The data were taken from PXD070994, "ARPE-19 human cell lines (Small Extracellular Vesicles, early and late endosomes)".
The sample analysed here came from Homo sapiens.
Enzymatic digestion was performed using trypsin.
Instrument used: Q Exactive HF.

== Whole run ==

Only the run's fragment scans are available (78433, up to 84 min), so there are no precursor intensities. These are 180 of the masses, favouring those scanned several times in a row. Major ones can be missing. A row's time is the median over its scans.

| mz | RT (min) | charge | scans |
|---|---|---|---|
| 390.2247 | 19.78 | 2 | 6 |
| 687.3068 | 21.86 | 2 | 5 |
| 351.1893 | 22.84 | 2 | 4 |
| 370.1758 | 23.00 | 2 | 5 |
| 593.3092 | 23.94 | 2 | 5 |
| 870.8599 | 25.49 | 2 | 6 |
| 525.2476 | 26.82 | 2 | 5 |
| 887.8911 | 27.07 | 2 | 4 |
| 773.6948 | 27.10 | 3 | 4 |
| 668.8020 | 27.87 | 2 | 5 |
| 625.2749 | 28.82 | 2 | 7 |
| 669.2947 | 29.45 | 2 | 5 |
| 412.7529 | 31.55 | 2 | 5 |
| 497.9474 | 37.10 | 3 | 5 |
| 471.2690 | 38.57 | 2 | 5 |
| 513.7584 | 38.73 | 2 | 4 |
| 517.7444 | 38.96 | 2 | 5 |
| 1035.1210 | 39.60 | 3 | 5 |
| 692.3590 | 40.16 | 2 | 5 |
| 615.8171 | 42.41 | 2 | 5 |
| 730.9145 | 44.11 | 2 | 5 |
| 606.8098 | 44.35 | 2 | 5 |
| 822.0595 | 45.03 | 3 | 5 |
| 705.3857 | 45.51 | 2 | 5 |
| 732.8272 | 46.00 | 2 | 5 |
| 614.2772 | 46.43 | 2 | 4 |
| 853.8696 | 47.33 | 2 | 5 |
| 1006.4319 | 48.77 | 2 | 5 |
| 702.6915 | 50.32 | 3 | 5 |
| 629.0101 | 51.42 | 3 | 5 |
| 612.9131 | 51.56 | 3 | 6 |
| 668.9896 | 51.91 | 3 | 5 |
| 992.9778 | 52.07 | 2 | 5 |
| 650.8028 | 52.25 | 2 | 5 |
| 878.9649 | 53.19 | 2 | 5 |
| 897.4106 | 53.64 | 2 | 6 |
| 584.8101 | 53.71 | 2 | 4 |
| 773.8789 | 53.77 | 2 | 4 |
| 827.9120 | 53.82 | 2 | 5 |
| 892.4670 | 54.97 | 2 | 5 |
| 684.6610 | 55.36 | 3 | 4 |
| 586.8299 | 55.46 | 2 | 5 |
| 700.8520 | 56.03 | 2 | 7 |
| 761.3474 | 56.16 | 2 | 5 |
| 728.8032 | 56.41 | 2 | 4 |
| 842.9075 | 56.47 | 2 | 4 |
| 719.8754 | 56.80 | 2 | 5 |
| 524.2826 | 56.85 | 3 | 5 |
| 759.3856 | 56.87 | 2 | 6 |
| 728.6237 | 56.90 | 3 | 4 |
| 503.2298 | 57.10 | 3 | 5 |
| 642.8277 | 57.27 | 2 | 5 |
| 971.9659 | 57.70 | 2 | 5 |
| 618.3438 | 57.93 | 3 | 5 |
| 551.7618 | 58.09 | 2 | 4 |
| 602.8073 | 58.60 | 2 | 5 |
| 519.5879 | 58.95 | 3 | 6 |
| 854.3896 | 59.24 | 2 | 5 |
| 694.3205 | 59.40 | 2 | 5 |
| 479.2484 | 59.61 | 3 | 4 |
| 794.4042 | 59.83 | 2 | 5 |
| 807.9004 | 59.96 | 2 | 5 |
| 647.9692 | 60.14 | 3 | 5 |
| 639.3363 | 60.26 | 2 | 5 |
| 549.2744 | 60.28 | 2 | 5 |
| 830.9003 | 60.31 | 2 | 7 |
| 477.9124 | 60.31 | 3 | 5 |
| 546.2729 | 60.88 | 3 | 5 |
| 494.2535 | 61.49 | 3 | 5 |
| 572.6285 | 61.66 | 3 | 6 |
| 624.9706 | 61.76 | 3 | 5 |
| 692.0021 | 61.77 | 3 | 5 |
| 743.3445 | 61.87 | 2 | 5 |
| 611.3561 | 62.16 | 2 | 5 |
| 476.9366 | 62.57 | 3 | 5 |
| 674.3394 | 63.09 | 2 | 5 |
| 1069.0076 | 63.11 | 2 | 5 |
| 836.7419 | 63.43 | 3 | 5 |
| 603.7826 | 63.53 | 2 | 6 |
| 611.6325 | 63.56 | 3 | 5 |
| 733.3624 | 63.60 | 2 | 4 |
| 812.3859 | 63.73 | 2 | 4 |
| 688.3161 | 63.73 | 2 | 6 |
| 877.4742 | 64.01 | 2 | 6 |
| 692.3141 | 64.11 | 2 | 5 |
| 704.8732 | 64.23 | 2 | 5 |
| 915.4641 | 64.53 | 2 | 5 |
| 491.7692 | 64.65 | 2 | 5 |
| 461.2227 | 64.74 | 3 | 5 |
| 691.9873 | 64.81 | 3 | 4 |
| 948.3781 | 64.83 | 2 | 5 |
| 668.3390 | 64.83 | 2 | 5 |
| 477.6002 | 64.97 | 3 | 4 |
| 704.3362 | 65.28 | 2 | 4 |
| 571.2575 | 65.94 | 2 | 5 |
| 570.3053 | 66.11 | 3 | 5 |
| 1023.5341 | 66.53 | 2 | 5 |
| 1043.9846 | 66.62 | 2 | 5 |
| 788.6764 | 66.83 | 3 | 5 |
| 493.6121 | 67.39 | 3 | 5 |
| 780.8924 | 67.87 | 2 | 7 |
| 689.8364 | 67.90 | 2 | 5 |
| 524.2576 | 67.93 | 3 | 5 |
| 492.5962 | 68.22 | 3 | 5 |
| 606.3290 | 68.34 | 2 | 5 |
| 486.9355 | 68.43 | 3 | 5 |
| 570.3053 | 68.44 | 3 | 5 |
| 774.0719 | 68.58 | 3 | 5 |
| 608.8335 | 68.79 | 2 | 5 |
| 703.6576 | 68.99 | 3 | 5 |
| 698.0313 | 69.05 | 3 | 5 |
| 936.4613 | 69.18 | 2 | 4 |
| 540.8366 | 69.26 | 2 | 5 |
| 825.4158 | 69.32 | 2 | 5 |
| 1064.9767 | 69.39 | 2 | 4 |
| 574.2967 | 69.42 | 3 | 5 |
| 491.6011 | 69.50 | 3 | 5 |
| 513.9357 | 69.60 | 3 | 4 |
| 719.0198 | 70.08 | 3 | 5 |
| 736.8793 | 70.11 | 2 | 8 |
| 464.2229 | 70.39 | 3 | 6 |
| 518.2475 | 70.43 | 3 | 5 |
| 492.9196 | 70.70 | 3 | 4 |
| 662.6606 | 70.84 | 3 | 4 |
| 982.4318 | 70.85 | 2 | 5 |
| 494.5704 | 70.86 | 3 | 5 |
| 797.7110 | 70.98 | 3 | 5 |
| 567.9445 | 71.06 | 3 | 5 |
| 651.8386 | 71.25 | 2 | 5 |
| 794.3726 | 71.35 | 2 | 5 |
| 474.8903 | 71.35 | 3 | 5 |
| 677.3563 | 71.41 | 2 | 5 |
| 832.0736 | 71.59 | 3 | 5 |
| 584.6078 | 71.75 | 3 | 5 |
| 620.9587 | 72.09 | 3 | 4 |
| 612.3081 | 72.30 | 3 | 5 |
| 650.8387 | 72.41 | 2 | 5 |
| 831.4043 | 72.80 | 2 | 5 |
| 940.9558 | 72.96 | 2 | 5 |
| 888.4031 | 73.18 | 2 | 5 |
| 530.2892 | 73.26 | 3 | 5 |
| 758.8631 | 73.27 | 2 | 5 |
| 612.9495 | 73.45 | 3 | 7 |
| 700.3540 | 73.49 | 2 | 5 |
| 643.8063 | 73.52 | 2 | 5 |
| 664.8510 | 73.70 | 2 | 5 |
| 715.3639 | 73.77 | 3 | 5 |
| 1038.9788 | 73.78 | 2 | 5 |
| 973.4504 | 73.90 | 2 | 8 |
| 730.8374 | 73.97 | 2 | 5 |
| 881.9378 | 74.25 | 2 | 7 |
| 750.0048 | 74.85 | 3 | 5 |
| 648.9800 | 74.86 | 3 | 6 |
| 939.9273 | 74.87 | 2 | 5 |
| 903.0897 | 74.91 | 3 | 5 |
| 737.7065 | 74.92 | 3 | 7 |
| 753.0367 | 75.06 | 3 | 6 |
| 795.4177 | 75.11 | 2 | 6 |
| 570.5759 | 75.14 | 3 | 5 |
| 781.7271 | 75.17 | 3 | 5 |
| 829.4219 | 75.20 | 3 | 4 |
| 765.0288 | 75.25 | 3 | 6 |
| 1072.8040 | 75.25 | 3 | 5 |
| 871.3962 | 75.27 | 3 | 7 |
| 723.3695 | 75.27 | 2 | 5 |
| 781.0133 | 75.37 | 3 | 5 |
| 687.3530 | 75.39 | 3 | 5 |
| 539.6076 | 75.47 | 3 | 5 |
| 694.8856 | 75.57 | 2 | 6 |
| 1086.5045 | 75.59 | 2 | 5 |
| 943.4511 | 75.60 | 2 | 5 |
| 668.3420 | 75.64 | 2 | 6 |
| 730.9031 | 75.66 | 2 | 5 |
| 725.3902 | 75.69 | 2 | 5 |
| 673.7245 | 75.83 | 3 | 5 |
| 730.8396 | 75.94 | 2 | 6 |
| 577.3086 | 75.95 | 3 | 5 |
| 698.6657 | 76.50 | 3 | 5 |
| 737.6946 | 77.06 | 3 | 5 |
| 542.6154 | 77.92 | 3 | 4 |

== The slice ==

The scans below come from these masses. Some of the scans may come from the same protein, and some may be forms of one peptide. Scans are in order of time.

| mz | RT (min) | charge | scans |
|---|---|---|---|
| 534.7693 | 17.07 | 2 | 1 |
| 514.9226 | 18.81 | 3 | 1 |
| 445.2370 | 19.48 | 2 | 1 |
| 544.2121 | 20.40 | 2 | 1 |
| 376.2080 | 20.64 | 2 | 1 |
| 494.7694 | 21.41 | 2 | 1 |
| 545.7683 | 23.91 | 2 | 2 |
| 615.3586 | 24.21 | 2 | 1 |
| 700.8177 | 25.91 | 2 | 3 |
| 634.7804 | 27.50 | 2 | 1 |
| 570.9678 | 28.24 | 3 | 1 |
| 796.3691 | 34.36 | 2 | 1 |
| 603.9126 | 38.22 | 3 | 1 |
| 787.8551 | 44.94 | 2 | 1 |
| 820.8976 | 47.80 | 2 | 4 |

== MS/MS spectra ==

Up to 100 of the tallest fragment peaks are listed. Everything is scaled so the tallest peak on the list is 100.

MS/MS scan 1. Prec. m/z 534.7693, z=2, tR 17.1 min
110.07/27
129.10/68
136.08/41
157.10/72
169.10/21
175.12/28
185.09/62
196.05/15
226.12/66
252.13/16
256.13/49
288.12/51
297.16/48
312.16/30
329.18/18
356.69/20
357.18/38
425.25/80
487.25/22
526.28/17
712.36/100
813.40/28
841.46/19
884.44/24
Interpretation: SPATPQAKPDG
Probability: 0.99
Competing matches: none in contention
Protein: Gamma-soluble NSF attachment protein (NAPG, Q99747)
Interpreted peaks: 288.12: y3+, 487.25: y5+, 712.36: y7+, 356.69: y7++, 813.40: y8+, 884.44: y9+, 185.09: b2+, 256.13: b3+, 357.18: b4+, 157.10: a2+, 329.18: a4+, 169.10: int(PA), 226.12: int(PQ), 297.16: int(PQA), 425.25: int(PQAK)

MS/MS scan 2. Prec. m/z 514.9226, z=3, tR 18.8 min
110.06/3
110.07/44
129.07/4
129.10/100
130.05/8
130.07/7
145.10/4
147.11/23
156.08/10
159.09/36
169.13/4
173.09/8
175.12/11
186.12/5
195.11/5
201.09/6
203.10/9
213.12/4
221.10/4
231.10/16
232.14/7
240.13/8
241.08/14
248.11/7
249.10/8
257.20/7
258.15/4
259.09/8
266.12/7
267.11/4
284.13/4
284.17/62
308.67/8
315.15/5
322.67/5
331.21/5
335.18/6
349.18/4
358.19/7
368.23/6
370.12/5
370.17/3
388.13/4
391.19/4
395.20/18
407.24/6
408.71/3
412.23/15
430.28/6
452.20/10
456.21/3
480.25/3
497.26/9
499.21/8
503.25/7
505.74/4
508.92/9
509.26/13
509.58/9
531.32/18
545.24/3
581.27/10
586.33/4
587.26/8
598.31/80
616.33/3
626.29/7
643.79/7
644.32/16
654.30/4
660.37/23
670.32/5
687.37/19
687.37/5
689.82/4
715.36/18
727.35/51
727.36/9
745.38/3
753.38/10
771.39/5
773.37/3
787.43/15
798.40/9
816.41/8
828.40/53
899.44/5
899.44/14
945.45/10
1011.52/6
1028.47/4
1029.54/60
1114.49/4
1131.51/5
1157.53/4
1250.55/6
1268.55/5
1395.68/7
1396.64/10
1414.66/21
Interpretation: KKEEEATEWQHK
Probability: 0.99
Competing matches: none in contention
Protein: Radixin (RDX, P35241)
Interpreted peaks: 147.11: y1+, 284.17: y2+, 412.23: y3+, 598.31: y4+, 727.35: y5+, 828.40: y6+, 899.44: y7+, 1028.47: y8+, 1157.53: y9+, 643.79: y10++, 1414.66: y11+, 257.20: b2+, 129.10: b2++, 258.15: b4++, 644.32: b5+, 322.67: b5++, 715.36: b6+, 358.19: b6++, 816.41: b7+, 408.71: b7++, 945.45: b8+, 1396.64: b11+, 395.20: y3-NH3+, 505.74: y8-H2O++, 1268.55: y10-H2O+, 368.23: b3-H2O+, 349.18: b6-H2O++, 798.40: b7-H2O+, 1114.49: b9-NH3+, 689.82: b11-H2O++, 616.33: a5+, 687.37: a6+, 508.92: precursor-H2O+++, 145.10: int(AT-CO), 173.09: int(AT), 201.09: int(EA), 203.10: int(TE-CO), 231.10: int(TE), 241.08: int(EE-H2O), 259.09: int(EE), 266.12: int(QH), 315.15: int(WQ), 370.12: int(EEE-H2O), 388.13: int(EEE), 545.24: int(TEWQ), 110.07: immonium H, 159.09: immonium W

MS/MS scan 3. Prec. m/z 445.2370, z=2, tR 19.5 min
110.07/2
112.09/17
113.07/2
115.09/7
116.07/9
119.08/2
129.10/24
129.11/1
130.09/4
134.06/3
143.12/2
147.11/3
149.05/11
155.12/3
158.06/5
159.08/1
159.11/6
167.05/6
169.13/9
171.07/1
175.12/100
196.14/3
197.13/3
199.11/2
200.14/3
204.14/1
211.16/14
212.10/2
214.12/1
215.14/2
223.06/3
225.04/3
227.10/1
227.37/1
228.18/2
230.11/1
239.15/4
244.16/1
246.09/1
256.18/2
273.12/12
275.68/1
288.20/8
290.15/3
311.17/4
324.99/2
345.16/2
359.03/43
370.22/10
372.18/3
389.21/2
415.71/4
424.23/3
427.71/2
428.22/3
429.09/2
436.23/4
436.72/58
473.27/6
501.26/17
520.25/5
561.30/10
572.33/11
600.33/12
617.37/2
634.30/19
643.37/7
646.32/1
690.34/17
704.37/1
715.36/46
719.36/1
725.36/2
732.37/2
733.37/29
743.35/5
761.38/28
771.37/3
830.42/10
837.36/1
Interpretation: RVNMVDR
Probability: 0.99
Competing matches: none in contention
Protein: Syntaxin-8 (STX8, Q9UNK0)
Interpreted peaks: 175.12: y1+, 290.15: y2+, 389.21: y3+, 520.25: y4+, 634.30: y5+, 733.37: y6+, 256.18: b2+, 370.22: b3+, 501.26: b4+, 600.33: b5+, 715.36: b6+, 273.12: y2-NH3+, 372.18: y3-NH3+, 239.15: b2-NH3+, 129.11: a1+, 228.18: a2+, 473.27: a4+, 572.33: a5+, 436.23: precursor-H2O++, 436.72: precursor-NH3++, 214.12: int(VN), 246.09: int(NM), 345.16: int(VNM), 112.09: immonium R-NH3

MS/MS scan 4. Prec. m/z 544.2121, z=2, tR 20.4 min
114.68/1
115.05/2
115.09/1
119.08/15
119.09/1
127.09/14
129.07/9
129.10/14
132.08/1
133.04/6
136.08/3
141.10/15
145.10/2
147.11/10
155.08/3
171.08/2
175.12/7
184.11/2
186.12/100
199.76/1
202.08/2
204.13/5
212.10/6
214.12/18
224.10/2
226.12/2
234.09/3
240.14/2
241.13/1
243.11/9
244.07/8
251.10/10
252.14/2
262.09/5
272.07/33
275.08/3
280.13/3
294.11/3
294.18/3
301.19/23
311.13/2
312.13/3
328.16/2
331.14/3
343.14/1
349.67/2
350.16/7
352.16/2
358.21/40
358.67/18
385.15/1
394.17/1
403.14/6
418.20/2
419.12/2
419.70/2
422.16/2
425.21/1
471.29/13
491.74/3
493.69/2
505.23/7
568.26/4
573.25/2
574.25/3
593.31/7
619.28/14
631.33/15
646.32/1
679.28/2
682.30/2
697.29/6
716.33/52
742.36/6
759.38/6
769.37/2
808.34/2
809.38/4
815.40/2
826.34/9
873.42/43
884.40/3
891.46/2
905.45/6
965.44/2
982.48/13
Interpretation: TC[Carbamidomethyl]EEC[Carbamidomethyl]NFK
Probability: 0.90
Competing matches: none in contention
Protein: Integrin beta-4 (ITGB4, P16144)
Interpreted peaks: 147.11: y1+, 294.18: y2+, 568.26: y4+, 697.29: y5+, 826.34: y6+, 493.69: y7++, 262.09: b2+, 129.10: y1-H2O+, 679.28: y5-H2O+, 244.07: b2-H2O+, 234.09: a2+, 133.04: immonium C(cam)
Further peaks fit a co-eluting peptide: NVNQC[Carbamidomethyl]LGPGK [z=2] - 204.13: y2+, 214.12: b2+, 301.19: y3+, 328.16: b3+, 358.21: y4+, 471.29: y5+, 631.33: y6+, 759.38: y7+, 873.42: y8+

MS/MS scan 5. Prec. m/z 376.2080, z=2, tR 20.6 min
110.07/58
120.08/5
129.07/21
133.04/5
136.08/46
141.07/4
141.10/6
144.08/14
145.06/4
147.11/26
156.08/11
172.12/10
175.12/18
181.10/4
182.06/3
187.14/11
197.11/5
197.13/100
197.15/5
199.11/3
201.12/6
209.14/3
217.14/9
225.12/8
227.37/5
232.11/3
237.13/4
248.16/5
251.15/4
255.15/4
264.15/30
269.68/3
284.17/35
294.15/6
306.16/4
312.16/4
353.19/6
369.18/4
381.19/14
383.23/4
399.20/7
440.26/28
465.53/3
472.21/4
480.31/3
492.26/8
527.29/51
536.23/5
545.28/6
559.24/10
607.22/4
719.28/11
Interpretation: [Gln->pyro-Glu]-QISGVHK
Probability: 0.90
Competing matches: none in contention
Protein: Integrin beta-4 (ITGB4, P16144)
Interpreted peaks: 147.11: y1+, 284.17: y2+, 440.26: y4+, 527.29: y5+, 264.15: y5++, 225.12: b2+, 312.16: b3+, 369.18: b4+, 255.15: y5-H2O++, 294.15: b6-H2O++, 197.13: a2+, 145.06: int(SG), 201.12: int(IS), 237.13: int(VH), 381.19: int(SGVH), 110.07: immonium H

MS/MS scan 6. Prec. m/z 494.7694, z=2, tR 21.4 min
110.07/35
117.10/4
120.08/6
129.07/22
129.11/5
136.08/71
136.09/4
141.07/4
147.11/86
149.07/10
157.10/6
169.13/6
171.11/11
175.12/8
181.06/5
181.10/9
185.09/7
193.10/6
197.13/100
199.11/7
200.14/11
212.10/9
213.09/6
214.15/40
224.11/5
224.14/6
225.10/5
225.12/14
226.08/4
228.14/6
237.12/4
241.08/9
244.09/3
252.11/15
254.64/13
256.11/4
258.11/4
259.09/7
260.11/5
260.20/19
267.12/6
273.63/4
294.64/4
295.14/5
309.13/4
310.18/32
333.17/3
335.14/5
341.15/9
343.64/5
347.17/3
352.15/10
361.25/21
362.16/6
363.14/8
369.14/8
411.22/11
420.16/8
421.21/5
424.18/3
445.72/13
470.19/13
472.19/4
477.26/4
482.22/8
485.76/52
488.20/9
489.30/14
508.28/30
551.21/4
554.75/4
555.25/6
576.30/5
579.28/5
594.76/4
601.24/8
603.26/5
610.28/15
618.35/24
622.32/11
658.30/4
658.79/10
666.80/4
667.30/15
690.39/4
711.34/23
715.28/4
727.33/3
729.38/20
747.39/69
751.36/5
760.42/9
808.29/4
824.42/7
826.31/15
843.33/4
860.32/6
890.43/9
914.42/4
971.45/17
Interpretation: QIEEQTIK
Probability: 0.99
Competing matches: none in contention
Protein: Radixin (RDX, P35241)
Interpreted peaks: 147.11: y1+, 260.20: y2+, 361.25: y3+, 489.30: y4+, 618.35: y5+, 747.39: y6+, 729.38: y6-H2O+, 224.14: b2-H2O+, 225.12: b2-NH3+, 482.22: b4-H2O+, 610.28: b5-H2O+, 711.34: b6-H2O+, 824.42: b7-H2O+, 214.15: a2+, 485.76: precursor-H2O++, 488.20: int(EEQT)
Further peaks fit a co-eluting peptide: MQNHGYENPTYK [z=3] - 260.11: b2+, 310.18: y2+, 411.22: y3+, 508.28: y4+, 622.32: y5+, 751.36: y6+, 914.42: y7+, 971.45: y8+

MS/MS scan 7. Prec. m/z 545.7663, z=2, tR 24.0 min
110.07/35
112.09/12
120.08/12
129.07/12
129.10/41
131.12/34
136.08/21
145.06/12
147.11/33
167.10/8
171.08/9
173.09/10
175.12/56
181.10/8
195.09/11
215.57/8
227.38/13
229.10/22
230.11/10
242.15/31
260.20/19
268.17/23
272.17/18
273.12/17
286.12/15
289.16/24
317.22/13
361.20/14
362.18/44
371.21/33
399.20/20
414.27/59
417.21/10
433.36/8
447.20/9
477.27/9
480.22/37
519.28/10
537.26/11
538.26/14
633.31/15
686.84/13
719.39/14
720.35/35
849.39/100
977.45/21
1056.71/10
Interpretation: IQESNGTWR
Probability: 0.99
Competing matches: none in contention
Protein: Synaptotagmin-like protein 4 (SYTL4, Q96C24)
Interpreted peaks: 175.12: y1+, 361.20: y2+, 633.31: y5+, 720.35: y6+, 849.39: y7+, 977.45: y8+, 242.15: b2+, 480.22: y8-H2O++, 537.26: precursor-NH3++, 273.12: int(NGT), 112.09: immonium R-NH3

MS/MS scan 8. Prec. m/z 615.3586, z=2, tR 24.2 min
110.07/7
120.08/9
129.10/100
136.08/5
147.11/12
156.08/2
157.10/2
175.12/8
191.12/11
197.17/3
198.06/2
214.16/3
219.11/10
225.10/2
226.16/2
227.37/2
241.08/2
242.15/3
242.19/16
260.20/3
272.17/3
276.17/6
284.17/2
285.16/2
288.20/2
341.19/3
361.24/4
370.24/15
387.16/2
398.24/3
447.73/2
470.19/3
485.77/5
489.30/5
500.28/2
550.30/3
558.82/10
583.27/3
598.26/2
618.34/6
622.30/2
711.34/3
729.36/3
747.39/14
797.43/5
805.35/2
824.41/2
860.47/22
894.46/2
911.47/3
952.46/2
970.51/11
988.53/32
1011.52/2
Relative to scan 6, this peptide measures about 241.18 Da heavier. Shared peaks include scan 6's y1+, y2+, y3+, y4+, y5+ and y6+.
Interpretation: LKQIEEQTIK
Probability: 0.99
Competing matches: none in contention
Protein: Radixin (RDX, P35241)
Interpreted peaks: 147.11: y1+, 260.20: y2+, 361.24: y3+, 489.30: y4+, 618.34: y5+, 747.39: y6+, 860.47: y7+, 988.53: y8+, 558.82: y9++, 242.19: b2+, 370.24: b3+, 970.51: b8+, 485.77: b8++, 129.10: y1-H2O+, 729.36: y6-H2O+, 550.30: y9-NH3++

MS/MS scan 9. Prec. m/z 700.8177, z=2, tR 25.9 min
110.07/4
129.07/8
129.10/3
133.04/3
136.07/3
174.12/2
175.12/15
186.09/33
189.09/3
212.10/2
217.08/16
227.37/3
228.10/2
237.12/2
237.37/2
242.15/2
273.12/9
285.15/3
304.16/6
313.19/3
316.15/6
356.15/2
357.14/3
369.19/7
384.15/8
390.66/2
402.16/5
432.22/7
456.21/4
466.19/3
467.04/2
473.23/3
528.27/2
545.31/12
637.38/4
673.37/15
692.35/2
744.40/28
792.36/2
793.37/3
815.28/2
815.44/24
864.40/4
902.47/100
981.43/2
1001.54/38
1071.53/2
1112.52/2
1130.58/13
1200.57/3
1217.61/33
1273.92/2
Interpretation: unassigned

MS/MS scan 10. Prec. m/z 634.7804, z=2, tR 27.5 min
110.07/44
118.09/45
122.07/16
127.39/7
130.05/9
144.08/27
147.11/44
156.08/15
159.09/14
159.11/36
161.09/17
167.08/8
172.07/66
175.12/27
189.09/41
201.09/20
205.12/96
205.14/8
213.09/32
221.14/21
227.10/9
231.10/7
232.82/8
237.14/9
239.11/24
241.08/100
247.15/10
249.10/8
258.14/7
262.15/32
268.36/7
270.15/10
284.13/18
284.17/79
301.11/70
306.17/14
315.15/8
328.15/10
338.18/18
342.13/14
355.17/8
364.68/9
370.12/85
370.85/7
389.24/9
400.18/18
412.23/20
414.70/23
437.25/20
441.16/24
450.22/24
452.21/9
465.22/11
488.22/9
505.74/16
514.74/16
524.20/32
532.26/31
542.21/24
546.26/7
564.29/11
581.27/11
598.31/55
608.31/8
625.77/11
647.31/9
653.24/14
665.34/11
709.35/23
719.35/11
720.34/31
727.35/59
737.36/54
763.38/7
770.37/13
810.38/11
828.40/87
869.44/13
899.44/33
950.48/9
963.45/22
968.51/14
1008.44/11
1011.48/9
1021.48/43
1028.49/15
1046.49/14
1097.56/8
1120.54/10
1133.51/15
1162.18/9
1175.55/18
Interpretation: EE[Dehydrated]EATEWQHK
Probability: 0.45
Competing matches: E[Dehydrated]EEATEWQHK (prob. 0.30); EEE[Dehydrated]ATEWQHK (prob. 0.10)
These differ only in where the modification sits.
Protein: Radixin (RDX, P35241)
Interpreted peaks (top candidate): 147.11: y1+, 284.17: y2+, 412.23: y3+, 598.31: y4+, 727.35: y5+, 828.40: y6+, 414.70: y6++, 899.44: y7+, 450.22: y7++, 514.74: y8++, 241.08: b2+, 370.12: b3+, 441.16: b4+, 542.21: b5+, 709.35: y5-H2O+, 505.74: y8-H2O++, 524.20: b5-H2O+, 653.24: b6-H2O+, 213.09: a2+, 342.13: a3+, 625.77: precursor-H2O++, 201.09: int(EA), 231.10: int(TE), 315.15: int(WQ), 452.21: int(WQH), 488.22: int(ATEW), 110.07: immonium H, 159.09: immonium W

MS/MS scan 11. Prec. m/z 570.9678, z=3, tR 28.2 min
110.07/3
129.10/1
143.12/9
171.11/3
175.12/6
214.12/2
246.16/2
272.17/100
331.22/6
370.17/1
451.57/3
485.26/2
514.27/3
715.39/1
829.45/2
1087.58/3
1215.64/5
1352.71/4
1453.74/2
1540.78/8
Interpretation: AVSTHQITQLEGDRR
Probability: 0.99
Competing matches: none in contention
Protein: Syntaxin-8 (STX8, Q9UNK0)
Interpreted peaks: 175.12: y1+, 331.22: y2+, 1087.58: y9+, 1215.64: y10+, 1352.71: y11+, 1453.74: y12+, 1540.78: y13+, 514.27: y13+++, 171.11: b2+, 485.26: y4-H2O+, 143.12: a2+, 110.07: immonium H

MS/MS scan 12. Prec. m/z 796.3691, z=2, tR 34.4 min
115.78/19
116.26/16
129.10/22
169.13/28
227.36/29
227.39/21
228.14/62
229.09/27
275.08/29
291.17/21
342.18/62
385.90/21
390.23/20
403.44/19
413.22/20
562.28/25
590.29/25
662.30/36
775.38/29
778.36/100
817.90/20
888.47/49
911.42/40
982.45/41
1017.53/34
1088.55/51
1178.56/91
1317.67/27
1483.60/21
Interpretation: C[Carbamidomethyl]NTQAELLAAGC[Carbamidomethyl]QR
Probability: 0.90
Competing matches: none in contention
Protein: Integrin beta-4 (ITGB4, P16144)
Interpreted peaks: 662.30: y6+, 775.38: y7+, 888.47: y8+, 1017.53: y9+, 1088.55: y10+, 1317.67: y12+, 275.08: b2+

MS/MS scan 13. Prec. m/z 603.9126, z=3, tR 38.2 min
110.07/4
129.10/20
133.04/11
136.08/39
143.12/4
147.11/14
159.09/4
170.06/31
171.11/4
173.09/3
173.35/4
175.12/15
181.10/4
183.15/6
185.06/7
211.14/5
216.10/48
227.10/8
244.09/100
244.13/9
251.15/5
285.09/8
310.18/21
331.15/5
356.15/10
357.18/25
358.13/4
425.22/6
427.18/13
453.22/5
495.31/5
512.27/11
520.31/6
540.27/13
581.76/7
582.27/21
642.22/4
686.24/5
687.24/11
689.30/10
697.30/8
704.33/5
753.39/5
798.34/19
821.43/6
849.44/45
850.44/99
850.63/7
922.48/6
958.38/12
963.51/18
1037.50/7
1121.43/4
Interpretation: VDKDC[Carbamidomethyl]AYC[Carbamidomethyl]TDEMFR
Probability: 0.99
Competing matches: none in contention
Protein: Integrin beta-4 (ITGB4, P16144)
Interpreted peaks: 175.12: y1+, 453.22: y3+, 582.27: y4+, 697.30: y5+, 798.34: y6+, 958.38: y7+, 1121.43: y8+, 689.30: b6+, 133.04: immonium C(cam), 136.08: immonium Y

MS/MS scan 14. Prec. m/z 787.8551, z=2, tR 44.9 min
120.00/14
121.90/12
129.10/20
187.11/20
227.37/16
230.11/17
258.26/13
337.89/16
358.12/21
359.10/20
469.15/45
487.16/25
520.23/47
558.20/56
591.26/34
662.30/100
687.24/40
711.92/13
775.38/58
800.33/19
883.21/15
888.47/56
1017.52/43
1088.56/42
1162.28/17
Against scan 12, this peptide measures about 17.03 Da lighter. Recurring here: that scan's y6+, y7+, y8+, y9+ and y10+.
Interpretation: C[Carbamidomethyl]NTQ[Ammonia-loss]AELLAAGC[Carbamidomethyl]QR
Probability: 0.55
Competing matches: C[Carbamidomethyl]N[Ammonia-loss]TQAELLAAGC[Carbamidomethyl]QR (prob. 0.15)
These differ only in where the modification sits.
Protein: Integrin beta-4 (ITGB4, P16144), if the peptide is right
Interpreted peaks (top candidate): 520.23: y4+, 591.26: y5+, 662.30: y6+, 775.38: y7+, 888.47: y8+, 1017.52: y9+, 1088.56: y10+, 487.16: b4+, 558.20: b5+, 687.24: b6+, 800.33: b7+, 358.12: b3-H2O+, 359.10: b3-NH3+, 469.15: b4-H2O+

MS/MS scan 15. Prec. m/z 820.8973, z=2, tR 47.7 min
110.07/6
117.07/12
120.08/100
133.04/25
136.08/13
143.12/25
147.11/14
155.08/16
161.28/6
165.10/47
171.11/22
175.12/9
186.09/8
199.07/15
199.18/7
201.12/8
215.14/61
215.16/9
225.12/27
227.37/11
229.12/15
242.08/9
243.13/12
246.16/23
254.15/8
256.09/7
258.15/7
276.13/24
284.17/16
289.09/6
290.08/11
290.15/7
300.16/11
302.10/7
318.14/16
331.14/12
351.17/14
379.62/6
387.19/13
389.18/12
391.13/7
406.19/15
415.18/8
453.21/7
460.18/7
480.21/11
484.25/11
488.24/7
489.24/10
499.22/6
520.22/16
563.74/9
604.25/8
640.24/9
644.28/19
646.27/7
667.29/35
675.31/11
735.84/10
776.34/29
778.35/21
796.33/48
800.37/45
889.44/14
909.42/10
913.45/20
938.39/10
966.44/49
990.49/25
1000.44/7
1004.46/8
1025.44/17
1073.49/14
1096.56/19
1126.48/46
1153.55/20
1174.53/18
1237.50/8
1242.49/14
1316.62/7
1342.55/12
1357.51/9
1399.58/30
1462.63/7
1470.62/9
Interpretation: VAPGYYTLTADQDAR
Probability: 0.99
Competing matches: none in contention
Protein: Integrin beta-4 (ITGB4, P16144)
Interpreted peaks: 175.12: y1+, 246.16: y2+, 489.24: y4+, 675.31: y6+, 776.34: y7+, 889.44: y8+, 990.49: y9+, 1153.55: y10+, 1316.62: y11+, 735.84: y13++, 171.11: b2+, 488.24: b5+, 143.12: a2+, 136.08: immonium Y
Further peaks fit a co-eluting peptide: ELGSEC[Carbamidomethyl]GIEFDEEK [z=2] - 147.11: y1+, 243.13: b2+, 300.16: b3+, 387.19: b4+, 520.22: y4+, 667.29: y5+, 796.33: y6+, 909.42: y7+, 966.44: y8+, 1126.48: y9+, 1237.50: b11+, 1342.55: y11+

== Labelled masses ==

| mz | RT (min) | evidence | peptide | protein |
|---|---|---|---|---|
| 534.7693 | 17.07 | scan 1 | SPATPQAKPDG | NAPG |
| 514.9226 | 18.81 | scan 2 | KKEEEATEWQHK | RDX |
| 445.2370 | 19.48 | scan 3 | RVNMVDR | STX8 |
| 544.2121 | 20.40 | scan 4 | TC[Carbamidomethyl]EEC[Carbamidomethyl]NFK | ITGB4 |
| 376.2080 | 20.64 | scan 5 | [Gln->pyro-Glu]-QISGVHK | ITGB4 |
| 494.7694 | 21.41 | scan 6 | QIEEQTIK | RDX |
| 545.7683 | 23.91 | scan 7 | IQESNGTWR | SYTL4 |
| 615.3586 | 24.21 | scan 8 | LKQIEEQTIK | RDX |
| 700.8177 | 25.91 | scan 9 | unknown | - |
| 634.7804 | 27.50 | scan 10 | EE[Dehydrated]EATEWQHK (site uncertain) | RDX |
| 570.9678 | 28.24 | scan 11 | AVSTHQITQLEGDRR | STX8 |
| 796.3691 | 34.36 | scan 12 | C[Carbamidomethyl]NTQAELLAAGC[Carbamidomethyl]QR | ITGB4 |
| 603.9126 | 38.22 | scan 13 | VDKDC[Carbamidomethyl]AYC[Carbamidomethyl]TDEMFR | ITGB4 |
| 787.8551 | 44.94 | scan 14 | C[Carbamidomethyl]NTQ[Ammonia-loss]AELLAAGC[Carbamidomethyl]QR (uncertain) | ITGB4, if the peptide is right |
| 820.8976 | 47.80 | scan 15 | VAPGYYTLTADQDAR | ITGB4 |

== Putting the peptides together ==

- Scans 2, 6, 8 and 10: 4 peptides of Radixin (RDX, P35241). These scans cover residues 351-360 and 437-448 of its 583 residues.
- Scans 3 and 11: 2 peptides of Syntaxin-8 (STX8, Q9UNK0). These scans cover residues 65-79 and 203-209 of its 236 residues.
- Scans 4, 5, 12, 13 and 15: 5 peptides of Integrin beta-4 (ITGB4, P16144). These scans cover residues 44-57, 61-74, 647-654, 857-863 and 916-930 of its 1822 residues. Scan 14 may belong here too.